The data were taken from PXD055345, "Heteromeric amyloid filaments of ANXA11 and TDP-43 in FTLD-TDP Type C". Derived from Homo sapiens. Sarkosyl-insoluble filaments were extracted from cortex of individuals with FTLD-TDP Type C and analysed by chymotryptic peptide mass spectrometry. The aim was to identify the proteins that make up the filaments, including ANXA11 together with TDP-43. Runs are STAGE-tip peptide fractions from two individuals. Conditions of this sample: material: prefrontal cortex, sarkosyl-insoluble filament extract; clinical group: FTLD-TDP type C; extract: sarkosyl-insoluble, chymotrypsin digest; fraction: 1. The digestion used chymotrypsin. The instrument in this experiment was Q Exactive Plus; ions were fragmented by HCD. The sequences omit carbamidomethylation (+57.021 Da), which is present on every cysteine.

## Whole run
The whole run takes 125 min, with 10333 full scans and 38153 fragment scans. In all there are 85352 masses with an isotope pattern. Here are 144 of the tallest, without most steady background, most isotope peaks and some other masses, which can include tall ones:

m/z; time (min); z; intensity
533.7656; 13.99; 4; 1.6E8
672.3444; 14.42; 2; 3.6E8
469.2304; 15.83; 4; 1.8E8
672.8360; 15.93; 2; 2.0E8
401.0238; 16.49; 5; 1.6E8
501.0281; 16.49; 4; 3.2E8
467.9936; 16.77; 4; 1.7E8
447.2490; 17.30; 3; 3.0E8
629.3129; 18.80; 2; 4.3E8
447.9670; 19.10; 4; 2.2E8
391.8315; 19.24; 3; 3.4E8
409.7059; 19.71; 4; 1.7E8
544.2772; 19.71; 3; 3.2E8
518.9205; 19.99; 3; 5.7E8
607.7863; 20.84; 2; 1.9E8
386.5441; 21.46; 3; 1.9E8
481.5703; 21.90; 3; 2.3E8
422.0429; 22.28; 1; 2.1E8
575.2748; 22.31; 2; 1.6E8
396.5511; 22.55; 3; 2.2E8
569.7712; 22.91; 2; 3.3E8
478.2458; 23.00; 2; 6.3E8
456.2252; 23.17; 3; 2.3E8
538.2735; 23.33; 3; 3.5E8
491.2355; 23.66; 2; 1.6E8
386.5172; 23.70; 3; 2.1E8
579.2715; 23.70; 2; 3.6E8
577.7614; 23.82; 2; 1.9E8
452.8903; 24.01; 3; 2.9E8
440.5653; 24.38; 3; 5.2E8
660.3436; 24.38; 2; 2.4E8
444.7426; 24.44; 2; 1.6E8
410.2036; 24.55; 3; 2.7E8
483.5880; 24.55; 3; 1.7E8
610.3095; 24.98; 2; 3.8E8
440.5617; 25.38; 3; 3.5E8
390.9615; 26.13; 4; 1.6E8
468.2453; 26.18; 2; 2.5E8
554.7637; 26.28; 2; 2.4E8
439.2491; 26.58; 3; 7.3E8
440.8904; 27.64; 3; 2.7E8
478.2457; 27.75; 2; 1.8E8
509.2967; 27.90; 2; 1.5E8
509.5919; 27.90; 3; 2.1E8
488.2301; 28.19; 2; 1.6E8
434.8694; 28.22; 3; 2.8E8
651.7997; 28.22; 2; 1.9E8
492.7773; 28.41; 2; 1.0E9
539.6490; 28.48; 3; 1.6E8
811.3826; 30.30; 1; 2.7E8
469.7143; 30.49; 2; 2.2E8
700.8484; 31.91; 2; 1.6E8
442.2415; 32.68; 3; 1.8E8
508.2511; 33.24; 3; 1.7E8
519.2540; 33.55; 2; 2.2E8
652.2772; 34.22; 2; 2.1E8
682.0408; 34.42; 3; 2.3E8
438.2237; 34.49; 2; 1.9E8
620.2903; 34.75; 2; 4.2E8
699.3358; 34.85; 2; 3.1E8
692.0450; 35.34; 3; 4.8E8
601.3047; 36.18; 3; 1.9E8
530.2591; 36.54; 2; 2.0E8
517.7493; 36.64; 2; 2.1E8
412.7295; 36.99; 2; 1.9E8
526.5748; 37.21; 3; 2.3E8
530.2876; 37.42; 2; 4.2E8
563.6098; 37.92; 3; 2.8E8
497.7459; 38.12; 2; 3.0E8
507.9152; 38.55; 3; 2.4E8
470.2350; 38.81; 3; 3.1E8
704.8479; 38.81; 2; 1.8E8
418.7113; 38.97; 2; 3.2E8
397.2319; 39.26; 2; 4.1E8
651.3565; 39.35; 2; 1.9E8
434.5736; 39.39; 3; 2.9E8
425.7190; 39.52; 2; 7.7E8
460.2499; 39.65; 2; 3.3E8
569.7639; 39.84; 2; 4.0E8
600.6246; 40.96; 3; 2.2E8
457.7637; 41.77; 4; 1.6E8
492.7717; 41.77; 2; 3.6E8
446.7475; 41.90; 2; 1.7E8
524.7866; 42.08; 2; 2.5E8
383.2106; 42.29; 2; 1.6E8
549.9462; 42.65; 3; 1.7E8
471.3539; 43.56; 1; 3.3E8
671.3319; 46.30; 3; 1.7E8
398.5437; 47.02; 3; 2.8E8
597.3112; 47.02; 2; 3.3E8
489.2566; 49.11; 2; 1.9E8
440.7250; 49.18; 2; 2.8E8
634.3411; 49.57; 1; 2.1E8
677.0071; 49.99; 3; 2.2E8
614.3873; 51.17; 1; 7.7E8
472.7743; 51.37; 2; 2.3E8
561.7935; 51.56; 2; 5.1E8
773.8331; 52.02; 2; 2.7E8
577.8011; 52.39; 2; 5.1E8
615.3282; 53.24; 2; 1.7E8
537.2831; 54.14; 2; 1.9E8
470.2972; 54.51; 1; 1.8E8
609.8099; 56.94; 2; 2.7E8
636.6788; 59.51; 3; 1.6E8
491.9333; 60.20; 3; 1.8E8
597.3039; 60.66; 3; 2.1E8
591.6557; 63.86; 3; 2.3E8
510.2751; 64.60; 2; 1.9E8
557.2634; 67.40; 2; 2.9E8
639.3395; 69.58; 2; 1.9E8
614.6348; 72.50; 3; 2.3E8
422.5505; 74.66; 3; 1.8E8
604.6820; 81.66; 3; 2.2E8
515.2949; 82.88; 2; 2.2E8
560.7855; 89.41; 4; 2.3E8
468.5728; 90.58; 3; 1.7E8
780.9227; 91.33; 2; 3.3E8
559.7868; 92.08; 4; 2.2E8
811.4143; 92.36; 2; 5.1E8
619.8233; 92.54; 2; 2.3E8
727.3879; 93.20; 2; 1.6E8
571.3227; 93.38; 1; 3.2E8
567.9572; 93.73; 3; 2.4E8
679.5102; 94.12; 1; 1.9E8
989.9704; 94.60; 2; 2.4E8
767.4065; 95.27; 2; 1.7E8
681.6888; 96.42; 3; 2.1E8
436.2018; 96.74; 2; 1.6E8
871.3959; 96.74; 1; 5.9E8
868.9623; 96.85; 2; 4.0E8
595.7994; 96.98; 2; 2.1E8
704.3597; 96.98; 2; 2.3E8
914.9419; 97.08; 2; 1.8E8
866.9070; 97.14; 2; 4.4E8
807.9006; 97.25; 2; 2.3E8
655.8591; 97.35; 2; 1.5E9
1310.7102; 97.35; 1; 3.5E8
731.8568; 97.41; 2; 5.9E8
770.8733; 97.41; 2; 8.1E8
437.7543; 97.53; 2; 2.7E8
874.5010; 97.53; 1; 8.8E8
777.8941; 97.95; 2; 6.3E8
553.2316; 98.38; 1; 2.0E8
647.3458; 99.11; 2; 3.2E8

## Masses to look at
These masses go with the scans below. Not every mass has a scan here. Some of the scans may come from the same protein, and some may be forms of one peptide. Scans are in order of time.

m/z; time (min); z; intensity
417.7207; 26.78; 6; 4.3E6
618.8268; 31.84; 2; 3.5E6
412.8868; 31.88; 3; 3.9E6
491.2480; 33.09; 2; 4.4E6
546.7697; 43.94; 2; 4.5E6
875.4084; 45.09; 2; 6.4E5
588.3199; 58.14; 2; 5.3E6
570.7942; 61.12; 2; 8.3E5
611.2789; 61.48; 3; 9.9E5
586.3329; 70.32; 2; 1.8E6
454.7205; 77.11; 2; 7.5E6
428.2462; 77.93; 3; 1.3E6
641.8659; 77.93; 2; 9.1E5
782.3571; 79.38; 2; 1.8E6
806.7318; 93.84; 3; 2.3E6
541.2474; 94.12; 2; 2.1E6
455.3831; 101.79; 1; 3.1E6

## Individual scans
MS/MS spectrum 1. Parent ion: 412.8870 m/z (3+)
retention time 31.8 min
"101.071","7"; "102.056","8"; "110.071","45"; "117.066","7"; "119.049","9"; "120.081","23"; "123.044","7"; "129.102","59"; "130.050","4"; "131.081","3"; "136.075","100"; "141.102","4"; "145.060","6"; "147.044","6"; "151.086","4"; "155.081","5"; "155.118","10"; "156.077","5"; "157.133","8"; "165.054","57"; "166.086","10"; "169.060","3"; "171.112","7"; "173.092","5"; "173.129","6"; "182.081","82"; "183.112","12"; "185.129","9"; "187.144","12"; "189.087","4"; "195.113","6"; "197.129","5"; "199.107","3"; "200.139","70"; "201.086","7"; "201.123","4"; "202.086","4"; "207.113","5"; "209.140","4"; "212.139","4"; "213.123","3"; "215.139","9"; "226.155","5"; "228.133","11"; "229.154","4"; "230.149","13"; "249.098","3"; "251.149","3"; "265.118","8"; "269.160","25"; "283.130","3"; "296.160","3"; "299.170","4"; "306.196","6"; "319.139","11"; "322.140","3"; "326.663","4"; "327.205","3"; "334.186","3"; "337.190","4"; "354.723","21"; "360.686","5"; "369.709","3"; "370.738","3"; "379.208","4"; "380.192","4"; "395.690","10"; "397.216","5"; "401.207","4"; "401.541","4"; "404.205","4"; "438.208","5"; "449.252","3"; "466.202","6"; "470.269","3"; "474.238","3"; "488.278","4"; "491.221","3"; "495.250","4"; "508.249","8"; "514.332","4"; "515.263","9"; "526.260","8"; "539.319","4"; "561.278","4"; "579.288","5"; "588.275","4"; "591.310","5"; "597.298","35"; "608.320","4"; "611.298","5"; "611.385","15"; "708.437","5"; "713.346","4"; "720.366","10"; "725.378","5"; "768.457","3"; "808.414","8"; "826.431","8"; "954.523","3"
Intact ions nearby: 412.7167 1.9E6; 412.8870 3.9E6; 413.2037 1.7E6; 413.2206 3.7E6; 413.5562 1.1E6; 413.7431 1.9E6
ID: KTPKEAIEGTY (0.99)
Fragment assignments:
y1: 182.08
y2: 283.13
b2: 230.15
b3: 327.21
b7: 768.46
b8 2+: 449.25
b9: 954.52
y2-H2O: 265.12
y3-H2O: 322.14
y9-H2O 2+: 495.25
b2-H2O: 212.14
b2-NH3: 213.12
PKEAI internal: 539.32
Imm-E: 102.06
Imm-Y: 136.08

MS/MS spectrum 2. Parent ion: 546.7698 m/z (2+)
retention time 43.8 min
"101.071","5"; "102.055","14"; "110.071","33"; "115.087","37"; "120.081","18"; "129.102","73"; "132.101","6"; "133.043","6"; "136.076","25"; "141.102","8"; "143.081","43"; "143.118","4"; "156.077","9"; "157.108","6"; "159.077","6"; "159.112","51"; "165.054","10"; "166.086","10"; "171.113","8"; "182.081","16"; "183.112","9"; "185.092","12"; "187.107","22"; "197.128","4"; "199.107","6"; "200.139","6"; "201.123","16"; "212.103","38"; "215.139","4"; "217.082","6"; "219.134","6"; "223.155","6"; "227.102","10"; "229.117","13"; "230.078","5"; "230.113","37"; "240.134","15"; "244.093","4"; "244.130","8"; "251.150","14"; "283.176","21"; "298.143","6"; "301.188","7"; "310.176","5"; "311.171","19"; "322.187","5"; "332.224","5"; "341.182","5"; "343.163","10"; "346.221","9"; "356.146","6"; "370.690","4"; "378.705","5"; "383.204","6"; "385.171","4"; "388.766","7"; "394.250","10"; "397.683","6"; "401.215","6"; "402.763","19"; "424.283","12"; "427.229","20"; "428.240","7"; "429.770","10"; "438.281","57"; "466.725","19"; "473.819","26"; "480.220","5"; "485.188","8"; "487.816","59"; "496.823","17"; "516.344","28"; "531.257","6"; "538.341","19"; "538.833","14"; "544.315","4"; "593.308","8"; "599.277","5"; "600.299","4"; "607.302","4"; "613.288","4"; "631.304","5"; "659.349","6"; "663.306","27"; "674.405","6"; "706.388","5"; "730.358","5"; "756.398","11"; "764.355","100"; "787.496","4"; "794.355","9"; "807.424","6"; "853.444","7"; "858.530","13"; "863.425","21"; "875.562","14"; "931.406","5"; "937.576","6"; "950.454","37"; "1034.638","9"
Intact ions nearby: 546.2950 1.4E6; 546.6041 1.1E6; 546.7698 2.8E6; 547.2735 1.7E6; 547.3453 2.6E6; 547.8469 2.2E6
ID: AASVTDPERF (0.99)
Fragment assignments:
y1: 166.09
y2: 322.19
y5: 663.31
y6: 764.36
y7: 863.43
y8: 950.45
b2: 143.08
b3: 230.11
y4-NH3: 531.26
y8-H2O 2+: 466.73
b3-H2O: 212.10
b4-H2O: 311.17
a2: 115.09
PER internal: 383.20
Imm-E: 102.06
Imm-F: 120.08

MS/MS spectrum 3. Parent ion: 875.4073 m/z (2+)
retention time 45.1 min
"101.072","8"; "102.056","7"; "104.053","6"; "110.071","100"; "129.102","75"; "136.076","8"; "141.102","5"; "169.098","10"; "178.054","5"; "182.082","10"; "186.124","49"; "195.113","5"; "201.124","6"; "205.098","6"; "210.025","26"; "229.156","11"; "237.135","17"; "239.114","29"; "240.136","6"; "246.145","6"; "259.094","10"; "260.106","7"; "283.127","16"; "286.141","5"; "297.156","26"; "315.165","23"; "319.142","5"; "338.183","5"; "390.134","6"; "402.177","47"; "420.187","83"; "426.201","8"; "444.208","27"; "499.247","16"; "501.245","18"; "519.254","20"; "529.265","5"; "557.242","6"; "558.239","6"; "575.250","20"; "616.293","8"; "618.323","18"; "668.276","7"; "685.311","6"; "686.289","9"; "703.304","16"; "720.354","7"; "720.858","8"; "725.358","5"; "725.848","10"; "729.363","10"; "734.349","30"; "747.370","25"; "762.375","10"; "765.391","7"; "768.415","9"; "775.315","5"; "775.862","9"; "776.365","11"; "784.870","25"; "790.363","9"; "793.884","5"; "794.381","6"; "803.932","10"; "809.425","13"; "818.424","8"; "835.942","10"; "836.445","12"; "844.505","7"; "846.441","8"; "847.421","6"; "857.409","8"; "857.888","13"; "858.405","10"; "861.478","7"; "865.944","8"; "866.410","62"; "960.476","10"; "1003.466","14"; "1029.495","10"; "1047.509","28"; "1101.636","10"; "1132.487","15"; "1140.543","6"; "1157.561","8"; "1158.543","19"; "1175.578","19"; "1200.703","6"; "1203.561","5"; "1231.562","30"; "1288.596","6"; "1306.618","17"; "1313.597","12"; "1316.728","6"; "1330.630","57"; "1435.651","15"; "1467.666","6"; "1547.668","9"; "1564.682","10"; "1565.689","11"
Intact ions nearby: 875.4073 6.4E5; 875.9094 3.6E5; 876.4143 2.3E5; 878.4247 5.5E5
ID: GKEEMQSNVEVVHTY (0.99)
Fragment assignments:
y1: 182.08
y2: 283.13
y3: 420.19
y4: 519.25
y5: 618.32
y6: 747.37
y7: 846.44
y8: 960.48
y9: 1047.51
y10: 1175.58
y11: 1306.62
y12: 1435.65
y13: 1564.68
b2: 186.12
b3: 315.17
b4: 444.21
b5: 575.25
b6: 703.30
b9: 1003.47
b10: 1132.49
b11: 1231.56
b11 2+: 616.29
b12: 1330.63
b13: 1467.67
b13 2+: 734.35
b14 2+: 784.87
y3-H2O: 402.18
y4-H2O: 501.25
y6-H2O: 729.36
y9-H2O: 1029.50
y10-H2O: 1157.56
y10-NH3: 1158.54
y11-H2O: 1288.60
y13-NH3: 1547.67
b2-NH3: 169.10
b3-H2O: 297.16
b4-H2O: 426.20
b5-H2O: 557.24
b6-NH3: 686.29
b10-NH3 2+: 558.24
b12-NH3: 1313.60
b13-NH3 2+: 725.85
b14-H2O 2+: 775.86
b14-NH3 2+: 776.37
a11: 1203.56
precursor-H2O 2+: 866.41
VH internal: 237.14
HT internal: 239.11
EE internal: 259.09
MQ internal: 260.11
VHT internal: 338.18
EEM internal: 390.13
Imm-Q: 101.07
Imm-E: 102.06
Imm-M: 104.05
Imm-H: 110.07
Imm-Y: 136.08
y13 iso1: 1565.69

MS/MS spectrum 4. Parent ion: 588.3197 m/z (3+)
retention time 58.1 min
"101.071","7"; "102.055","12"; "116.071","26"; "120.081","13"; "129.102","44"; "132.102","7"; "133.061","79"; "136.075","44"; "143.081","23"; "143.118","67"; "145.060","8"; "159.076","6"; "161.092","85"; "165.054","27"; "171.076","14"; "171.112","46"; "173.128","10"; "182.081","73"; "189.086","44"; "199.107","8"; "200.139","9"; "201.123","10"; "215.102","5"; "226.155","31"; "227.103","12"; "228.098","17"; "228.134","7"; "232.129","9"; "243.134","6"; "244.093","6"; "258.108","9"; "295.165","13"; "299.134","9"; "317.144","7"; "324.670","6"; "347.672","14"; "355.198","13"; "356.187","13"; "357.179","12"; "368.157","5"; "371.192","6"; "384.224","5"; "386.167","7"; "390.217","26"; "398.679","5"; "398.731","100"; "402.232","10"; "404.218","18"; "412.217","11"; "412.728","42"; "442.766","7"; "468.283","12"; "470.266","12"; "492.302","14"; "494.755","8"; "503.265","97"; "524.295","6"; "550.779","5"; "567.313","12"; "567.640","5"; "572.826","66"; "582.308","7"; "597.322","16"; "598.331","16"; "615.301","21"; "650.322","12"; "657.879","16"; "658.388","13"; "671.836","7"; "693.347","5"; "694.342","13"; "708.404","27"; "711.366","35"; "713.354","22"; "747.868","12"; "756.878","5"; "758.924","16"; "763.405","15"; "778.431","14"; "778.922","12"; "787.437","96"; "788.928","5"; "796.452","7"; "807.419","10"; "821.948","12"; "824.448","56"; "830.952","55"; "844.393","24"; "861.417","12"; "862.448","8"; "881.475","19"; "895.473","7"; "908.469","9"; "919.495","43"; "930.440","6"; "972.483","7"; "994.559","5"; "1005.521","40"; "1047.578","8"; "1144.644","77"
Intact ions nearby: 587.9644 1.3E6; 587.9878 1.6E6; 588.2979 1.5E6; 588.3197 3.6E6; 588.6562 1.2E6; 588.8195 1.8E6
ID: TSGTTGLPKGVIRPTGGY as its M+1 isotope (0.99)
Fragment assignments:
y1: 182.08
y6: 650.32
y7: 763.41
y9: 919.50
y10 2+: 524.30
y11: 1144.64
y11 2+: 572.83
y13 2+: 657.88
y14 2+: 708.40
y15 2+: 758.92
y16 2+: 787.44
y17 2+: 830.95
b2: 189.09
y16-H2O 2+: 778.43
y16-NH3 2+: 778.92
y17-H2O 2+: 821.95
b2-H2O: 171.08
b3-H2O: 228.10
a2: 161.09
precursor-NH3 3+: 582.31
precursor 2+: 881.48
GTTG internal: 317.14
Imm-Y: 136.08

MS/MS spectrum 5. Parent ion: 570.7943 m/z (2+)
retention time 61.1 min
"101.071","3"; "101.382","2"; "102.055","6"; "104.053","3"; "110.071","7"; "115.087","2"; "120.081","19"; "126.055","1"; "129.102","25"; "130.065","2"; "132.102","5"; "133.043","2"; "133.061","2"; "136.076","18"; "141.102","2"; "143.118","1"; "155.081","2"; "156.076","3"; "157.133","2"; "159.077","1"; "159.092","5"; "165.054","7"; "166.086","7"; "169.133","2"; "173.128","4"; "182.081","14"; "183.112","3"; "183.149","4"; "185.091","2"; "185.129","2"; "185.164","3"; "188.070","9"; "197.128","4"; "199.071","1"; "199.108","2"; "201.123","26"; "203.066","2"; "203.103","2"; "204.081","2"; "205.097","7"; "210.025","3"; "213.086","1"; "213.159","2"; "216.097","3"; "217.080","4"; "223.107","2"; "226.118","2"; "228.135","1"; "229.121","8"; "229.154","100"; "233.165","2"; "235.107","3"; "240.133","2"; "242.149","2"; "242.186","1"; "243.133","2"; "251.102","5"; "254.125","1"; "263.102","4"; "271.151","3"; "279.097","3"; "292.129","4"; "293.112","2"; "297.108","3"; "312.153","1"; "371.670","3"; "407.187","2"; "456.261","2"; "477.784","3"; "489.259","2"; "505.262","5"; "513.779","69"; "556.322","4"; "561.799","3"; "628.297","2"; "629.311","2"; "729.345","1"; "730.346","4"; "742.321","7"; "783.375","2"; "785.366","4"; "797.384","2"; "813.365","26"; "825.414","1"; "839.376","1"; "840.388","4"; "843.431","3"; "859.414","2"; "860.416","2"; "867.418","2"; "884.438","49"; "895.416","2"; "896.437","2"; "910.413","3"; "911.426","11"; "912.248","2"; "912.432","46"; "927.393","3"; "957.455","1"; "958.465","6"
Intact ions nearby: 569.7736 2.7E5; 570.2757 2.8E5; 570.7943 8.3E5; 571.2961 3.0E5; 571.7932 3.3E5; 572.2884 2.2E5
ID: NRPNMEAVPL (0.99)
Fragment assignments:
y1: 132.10
y2: 229.15
y9 2+: 513.78
b2: 271.15
b6: 742.32
b6 2+: 371.67
b7: 813.37
b7 2+: 407.19
b8: 912.43
y9-NH3 2+: 505.26
b2-NH3: 254.13
b8-NH3: 895.42
a7: 785.37
a8: 884.44
VP-CO internal: 169.13
VP internal: 197.13
Imm-E: 102.06
Imm-M: 104.05

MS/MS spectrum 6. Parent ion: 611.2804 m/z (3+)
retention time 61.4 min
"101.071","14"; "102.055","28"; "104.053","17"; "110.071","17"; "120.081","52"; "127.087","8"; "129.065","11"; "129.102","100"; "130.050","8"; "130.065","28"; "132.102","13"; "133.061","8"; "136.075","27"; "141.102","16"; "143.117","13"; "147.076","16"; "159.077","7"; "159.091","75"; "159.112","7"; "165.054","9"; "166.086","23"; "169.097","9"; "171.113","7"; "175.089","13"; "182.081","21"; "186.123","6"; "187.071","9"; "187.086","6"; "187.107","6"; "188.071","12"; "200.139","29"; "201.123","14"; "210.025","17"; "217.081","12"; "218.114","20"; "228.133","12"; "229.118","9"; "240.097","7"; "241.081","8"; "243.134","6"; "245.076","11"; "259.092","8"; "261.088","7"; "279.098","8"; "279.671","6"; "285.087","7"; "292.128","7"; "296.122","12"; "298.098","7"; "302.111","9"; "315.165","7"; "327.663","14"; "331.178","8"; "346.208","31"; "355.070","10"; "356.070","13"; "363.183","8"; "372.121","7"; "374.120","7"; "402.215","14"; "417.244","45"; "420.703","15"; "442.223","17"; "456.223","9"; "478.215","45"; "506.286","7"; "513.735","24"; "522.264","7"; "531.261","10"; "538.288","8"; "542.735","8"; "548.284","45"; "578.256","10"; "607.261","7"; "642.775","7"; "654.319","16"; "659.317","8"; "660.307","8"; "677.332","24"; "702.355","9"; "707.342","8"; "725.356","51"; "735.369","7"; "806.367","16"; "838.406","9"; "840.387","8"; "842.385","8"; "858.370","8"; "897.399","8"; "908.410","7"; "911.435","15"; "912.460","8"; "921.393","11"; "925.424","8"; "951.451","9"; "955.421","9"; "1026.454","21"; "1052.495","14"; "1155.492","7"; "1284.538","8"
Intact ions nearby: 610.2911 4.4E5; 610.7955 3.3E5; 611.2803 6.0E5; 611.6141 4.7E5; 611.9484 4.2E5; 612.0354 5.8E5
ID: APGRDLDWDEEMAKAQ (0.99)
Fragment assignments:
y1: 147.08
y2: 218.11
y3: 346.21
y4: 417.24
y5: 548.28
y6: 677.33
y7: 806.37
y8: 921.39
b2: 169.10
b7: 725.36
b7 2+: 363.18
b8: 911.44
b8 2+: 456.22
b9: 1026.45
b9 2+: 513.74
b10: 1155.49
b10 2+: 578.26
b11: 1284.54
b11 2+: 642.78
y1-H2O: 129.07
y1-NH3: 130.05
y5-NH3: 531.26
y6-H2O: 659.32
y6-NH3: 660.31
b7-H2O: 707.34
a2: 141.10
MAK internal: 331.18
DEE internal: 374.12
MAKA internal: 402.22
PGRDLD internal: 654.32
Imm-Q: 101.07
Imm-E: 102.06
Imm-M: 104.05
Imm-W: 159.09

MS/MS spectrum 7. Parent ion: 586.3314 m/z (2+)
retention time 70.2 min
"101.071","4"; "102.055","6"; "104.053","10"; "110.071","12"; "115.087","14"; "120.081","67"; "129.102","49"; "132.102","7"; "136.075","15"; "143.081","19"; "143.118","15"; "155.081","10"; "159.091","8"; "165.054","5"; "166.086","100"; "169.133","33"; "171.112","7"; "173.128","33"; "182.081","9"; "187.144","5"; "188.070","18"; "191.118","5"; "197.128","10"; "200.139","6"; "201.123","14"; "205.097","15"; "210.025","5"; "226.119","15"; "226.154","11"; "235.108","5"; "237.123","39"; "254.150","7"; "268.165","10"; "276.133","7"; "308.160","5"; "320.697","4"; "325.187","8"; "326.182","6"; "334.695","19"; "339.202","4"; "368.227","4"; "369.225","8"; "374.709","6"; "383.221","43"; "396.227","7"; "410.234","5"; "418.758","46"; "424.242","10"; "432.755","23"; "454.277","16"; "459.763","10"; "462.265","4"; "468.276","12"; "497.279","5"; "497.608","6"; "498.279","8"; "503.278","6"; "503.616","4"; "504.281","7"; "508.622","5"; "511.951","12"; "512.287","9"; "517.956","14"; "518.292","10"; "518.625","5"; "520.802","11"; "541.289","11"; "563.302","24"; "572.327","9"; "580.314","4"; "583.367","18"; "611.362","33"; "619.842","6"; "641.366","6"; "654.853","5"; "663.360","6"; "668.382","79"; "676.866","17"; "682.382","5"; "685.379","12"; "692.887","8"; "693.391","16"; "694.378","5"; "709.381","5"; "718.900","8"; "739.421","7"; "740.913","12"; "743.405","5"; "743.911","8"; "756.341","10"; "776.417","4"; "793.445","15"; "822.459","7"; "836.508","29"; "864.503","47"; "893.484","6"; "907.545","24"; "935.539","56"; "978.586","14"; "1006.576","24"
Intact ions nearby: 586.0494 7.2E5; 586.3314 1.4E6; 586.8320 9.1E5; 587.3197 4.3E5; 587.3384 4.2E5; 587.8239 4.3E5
ID: VRQNIGPVAAF (0.99)
Fragment assignments:
y1: 166.09
y2: 237.12
y3: 308.16
y5: 504.28
b4: 498.28
b5: 611.36
b6: 668.38
b6 2+: 334.70
b7 2+: 383.22
b8: 864.50
b8 2+: 432.76
b9: 935.54
b9 2+: 468.28
b10: 1006.58
b6-NH3 2+: 326.18
b7-NH3 2+: 374.71
b8-NH3 2+: 424.24
b9-NH3 2+: 459.76
a5: 583.37
a8: 836.51
a9: 907.55
a10: 978.59
AA-CO internal: 115.09
AA internal: 143.08
IG-CO internal: 143.12
GP internal: 155.08
PV-CO internal: 169.13
IG internal: 171.11
PV internal: 197.13
GPV internal: 254.15
IGP internal: 268.17
GPVA internal: 325.19
PVAA internal: 339.20
Imm-Q: 101.07
Imm-F: 120.08

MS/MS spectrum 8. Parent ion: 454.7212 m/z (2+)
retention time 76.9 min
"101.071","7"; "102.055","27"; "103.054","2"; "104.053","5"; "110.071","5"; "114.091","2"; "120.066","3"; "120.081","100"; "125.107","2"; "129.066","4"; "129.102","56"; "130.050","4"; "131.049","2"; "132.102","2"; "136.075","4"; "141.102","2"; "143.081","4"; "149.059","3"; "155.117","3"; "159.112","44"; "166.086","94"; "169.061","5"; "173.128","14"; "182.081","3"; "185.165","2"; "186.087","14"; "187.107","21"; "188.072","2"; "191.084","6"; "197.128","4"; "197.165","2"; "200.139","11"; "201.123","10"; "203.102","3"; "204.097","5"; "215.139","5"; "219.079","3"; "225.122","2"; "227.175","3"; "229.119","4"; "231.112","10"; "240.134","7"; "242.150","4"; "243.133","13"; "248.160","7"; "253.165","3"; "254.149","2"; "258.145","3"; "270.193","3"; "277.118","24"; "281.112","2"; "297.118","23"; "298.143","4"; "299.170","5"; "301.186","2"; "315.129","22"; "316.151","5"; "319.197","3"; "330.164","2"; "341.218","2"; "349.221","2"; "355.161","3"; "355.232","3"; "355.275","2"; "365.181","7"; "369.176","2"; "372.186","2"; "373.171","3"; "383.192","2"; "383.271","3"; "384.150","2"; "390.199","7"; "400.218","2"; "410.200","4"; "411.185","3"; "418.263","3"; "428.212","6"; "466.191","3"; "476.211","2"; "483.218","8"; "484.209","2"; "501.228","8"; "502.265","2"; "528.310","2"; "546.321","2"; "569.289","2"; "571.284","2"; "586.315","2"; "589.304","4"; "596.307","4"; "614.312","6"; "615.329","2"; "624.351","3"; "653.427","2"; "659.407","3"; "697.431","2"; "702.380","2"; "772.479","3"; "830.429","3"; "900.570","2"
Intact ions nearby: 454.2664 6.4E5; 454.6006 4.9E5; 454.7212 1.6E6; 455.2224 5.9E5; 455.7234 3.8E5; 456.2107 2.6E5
ID: no reliable match

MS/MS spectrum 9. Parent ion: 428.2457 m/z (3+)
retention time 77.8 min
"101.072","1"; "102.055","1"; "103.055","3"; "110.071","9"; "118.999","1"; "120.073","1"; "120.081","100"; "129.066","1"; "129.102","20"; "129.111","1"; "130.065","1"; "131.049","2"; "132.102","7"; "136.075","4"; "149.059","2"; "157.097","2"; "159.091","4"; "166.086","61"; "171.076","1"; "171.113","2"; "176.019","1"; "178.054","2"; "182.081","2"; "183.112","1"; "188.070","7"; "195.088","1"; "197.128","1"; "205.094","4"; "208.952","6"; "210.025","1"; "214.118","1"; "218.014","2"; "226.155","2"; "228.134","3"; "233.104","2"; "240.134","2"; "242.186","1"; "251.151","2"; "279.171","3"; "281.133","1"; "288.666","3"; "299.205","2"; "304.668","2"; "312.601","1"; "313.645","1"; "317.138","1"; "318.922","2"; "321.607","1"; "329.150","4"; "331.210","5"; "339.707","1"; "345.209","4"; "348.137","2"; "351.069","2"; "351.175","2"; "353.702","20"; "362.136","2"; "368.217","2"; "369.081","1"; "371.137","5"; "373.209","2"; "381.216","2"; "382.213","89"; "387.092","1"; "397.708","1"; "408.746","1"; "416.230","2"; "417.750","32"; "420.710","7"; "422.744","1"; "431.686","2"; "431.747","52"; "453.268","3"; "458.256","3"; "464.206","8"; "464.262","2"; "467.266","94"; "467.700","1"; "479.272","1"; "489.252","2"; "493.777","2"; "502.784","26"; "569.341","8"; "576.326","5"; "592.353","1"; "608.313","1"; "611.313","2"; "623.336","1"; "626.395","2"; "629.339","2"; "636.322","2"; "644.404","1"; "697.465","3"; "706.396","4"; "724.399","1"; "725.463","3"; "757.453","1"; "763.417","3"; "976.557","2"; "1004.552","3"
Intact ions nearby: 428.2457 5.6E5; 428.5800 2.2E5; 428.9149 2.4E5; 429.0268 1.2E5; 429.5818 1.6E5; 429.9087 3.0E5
ID: RVLAEHGVAALF (0.99)
Fragment assignments:
y1: 166.09
y2: 279.17
b5: 569.34
b6: 706.40
b6 2+: 353.70
b7: 763.42
b7 2+: 382.21
b8 2+: 431.75
b9 2+: 467.27
b10: 1004.55
b10 2+: 502.78
b2-NH3 2+: 120.08
b7-H2O 2+: 373.21
b8-H2O 2+: 422.74
b9-H2O 2+: 458.26
b10-H2O 2+: 493.78
GV-CO internal: 129.10
GV internal: 157.10
VA internal: 171.11
HG internal: 195.09
GVA internal: 228.13
Imm-E: 102.06
Imm-H: 110.07

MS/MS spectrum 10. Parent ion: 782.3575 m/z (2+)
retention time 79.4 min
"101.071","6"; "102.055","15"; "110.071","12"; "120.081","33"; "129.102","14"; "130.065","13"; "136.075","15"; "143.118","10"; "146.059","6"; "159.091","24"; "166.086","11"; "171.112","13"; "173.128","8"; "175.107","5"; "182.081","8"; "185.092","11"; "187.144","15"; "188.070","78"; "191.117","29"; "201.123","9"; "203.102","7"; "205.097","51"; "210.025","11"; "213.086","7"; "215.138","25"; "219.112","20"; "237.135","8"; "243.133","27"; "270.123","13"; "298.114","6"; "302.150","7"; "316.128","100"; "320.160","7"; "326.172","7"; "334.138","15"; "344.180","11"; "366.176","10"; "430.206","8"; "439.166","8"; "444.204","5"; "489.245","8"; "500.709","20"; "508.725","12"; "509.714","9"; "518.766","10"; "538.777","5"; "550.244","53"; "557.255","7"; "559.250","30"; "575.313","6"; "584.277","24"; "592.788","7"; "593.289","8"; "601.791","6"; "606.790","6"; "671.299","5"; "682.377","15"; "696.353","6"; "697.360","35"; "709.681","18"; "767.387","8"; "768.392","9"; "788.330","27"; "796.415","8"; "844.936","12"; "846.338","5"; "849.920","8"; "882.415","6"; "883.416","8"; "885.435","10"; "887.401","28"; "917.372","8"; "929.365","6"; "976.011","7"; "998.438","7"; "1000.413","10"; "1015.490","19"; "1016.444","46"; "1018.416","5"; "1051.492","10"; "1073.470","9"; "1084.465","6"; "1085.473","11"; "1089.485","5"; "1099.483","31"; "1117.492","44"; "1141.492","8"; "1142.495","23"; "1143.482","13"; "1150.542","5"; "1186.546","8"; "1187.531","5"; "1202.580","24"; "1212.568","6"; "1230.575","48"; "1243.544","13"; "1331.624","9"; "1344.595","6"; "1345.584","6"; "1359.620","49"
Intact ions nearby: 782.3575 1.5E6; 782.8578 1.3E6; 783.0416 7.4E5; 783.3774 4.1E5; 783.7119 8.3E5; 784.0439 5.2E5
ID: VAGERCDVETLEW (0.99)
Fragment assignments:
y1: 205.10
y2: 334.14
b2: 171.11
b7: 788.33
b8: 887.40
b8 2+: 444.20
b9: 1016.44
b9 2+: 508.73
b10: 1117.49
b10 2+: 559.25
b11: 1230.58
b12: 1359.62
y2-H2O: 316.13
b9-H2O: 998.44
b10-H2O: 1099.48
b10-H2O 2+: 550.24
b11-H2O: 1212.57
b11-H2O 2+: 606.79
a2: 143.12
a11: 1202.58
a12: 1331.62
ETL-H2O internal: 326.17
ETL internal: 344.18
Imm-E: 102.06
Imm-W: 159.09

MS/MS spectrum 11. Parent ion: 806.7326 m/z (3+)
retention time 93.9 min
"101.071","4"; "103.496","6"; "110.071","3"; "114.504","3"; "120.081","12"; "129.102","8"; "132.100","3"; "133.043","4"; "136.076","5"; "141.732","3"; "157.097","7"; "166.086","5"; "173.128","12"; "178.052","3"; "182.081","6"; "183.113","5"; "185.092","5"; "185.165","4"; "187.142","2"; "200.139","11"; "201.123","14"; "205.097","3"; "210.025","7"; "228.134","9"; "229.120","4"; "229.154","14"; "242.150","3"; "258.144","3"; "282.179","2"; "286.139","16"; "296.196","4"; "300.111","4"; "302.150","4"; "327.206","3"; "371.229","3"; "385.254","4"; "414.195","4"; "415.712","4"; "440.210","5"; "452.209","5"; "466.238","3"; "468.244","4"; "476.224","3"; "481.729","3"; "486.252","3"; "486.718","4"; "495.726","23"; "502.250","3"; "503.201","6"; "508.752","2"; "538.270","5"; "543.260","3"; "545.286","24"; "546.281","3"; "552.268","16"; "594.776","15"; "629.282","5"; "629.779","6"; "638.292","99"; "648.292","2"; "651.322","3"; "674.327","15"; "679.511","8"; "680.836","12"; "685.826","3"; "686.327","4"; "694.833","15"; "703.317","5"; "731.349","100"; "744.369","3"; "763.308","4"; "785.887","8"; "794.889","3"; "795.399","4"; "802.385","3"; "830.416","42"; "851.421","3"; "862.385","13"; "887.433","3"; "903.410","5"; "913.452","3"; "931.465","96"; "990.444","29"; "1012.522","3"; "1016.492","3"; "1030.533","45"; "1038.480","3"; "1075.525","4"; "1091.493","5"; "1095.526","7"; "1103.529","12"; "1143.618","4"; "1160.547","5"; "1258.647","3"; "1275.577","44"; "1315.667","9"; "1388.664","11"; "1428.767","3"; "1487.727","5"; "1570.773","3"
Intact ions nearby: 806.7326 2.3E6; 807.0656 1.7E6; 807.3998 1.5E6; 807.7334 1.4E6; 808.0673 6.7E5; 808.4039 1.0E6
ID: SPCFRDVQIGDIVTVGECRPL (0.99)
Fragment assignments:
y1: 132.10
y2: 229.15
y3: 385.25
y4: 545.29
y5: 674.33
y6: 731.35
y7: 830.42
y7 2+: 415.71
y8: 931.47
y8 2+: 466.24
y9: 1030.53
y10: 1143.62
y11: 1258.65
y12: 1315.67
b2: 185.09
b5: 648.29
b7: 862.39
b8: 990.44
b8 2+: 495.73
b9: 1103.53
b9 2+: 552.27
b10: 1160.55
b11: 1275.58
b11 2+: 638.29
b12: 1388.66
b12 2+: 694.83
b13: 1487.73
b13 2+: 744.37
b14 2+: 794.89
b19 2+: 1095.53
y8-H2O: 913.45
y9-H2O: 1012.52
b8-H2O 2+: 486.72
b9-H2O 2+: 543.26
b11-H2O 2+: 629.28
b11-NH3 2+: 629.78
b12-H2O 2+: 685.83
b12-NH3 2+: 686.33
b14-H2O: 1570.77
b14-H2O 2+: 785.89
a2: 157.10
VT-CO internal: 173.13
VT-H2O internal: 183.11
VQ-CO internal: 200.14
VT internal: 201.12
VQ internal: 228.13
DI internal: 229.12
QI internal: 242.15
TVG internal: 258.14
IGD internal: 286.14
QIGD internal: 414.20
GECR internal: 503.20
Imm-Q: 101.07
Imm-F: 120.08
Imm-C(cam): 133.04

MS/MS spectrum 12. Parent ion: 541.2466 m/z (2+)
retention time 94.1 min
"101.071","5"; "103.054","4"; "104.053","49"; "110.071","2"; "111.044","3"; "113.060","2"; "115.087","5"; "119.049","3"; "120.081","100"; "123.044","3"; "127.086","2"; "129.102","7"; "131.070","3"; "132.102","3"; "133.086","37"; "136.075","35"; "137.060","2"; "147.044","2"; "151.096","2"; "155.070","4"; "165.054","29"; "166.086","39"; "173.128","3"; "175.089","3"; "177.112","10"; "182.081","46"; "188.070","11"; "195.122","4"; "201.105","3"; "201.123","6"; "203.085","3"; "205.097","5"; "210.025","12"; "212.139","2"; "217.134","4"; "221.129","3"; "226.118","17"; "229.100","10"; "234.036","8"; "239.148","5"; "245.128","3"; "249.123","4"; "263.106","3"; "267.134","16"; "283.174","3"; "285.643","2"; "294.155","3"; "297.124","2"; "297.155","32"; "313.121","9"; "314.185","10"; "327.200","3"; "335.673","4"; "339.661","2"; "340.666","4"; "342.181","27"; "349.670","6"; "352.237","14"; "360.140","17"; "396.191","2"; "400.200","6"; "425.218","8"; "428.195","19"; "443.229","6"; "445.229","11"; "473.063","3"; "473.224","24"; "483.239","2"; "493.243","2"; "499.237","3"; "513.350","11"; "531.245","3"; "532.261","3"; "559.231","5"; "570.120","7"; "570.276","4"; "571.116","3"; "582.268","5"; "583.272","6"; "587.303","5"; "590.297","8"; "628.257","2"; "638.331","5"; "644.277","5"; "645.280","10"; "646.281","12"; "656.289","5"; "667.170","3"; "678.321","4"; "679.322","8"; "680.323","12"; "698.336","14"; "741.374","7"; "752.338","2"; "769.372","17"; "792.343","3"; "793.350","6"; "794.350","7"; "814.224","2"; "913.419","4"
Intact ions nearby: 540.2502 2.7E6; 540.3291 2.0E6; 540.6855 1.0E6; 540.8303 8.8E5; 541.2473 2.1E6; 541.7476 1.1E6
ID: MPMIPQAMY (0.99)
Fragment assignments:
y1: 182.08
y2: 313.12
b2: 229.10
b3: 360.14
b4: 473.22
b5: 570.28
b6: 698.34
b7: 769.37
b6-H2O: 680.32
b7-NH3: 752.34
a2: 201.11
a4: 445.23
a7: 741.37
PQA internal: 297.16
PMI internal: 342.18
PQAM internal: 428.20
PMIPQA internal: 638.33
Imm-Q: 101.07
Imm-M: 104.05
Imm-Y: 136.08

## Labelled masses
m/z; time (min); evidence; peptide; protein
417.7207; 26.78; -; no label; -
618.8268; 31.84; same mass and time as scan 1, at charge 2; KTPKEAIEGTY; RPS11
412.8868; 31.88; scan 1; KTPKEAIEGTY; RPS11
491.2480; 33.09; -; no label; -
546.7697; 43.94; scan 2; AASVTDPERF; ACSS3
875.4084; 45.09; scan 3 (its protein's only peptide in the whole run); GKEEMQSNVEVVHTY; NDRG1 (rests on one peptide)
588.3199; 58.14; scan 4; TSGTTGLPKGVIRPTGGY as its M+1 isotope; ACSS3
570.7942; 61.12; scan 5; NRPNMEAVPL; ACSS3
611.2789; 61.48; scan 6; APGRDLDWDEEMAKAQ; ACSS3
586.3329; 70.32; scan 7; VRQNIGPVAAF; ACSS3
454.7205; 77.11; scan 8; no label; -
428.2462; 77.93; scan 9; RVLAEHGVAALF; ACSS3
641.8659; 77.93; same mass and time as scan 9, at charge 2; RVLAEHGVAALF; ACSS3
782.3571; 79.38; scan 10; VAGERCDVETLEW; ACSS3
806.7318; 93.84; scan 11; SPCFRDVQIGDIVTVGECRPL; RPS11
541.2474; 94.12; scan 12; MPMIPQAMY; ACSS3
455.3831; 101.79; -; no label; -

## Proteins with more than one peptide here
- Scans 1 and 11: 2 peptides of Small ribosomal subunit protein uS17 (RPS11, P62280). These scans cover residues 45-55 and 114-134 of its 158 residues.
- Scans 2, 4, 5, 6, 7, 9, 10 and 12: 8 peptides of Acyl-CoA synthetase short-chain family member 3, mitochondrial (ACSS3, Q9H6R3). These scans cover residues 67-76, 175-183, 256-281, 299-316, 380-391, 423-435 and 623-633 of its 686 residues.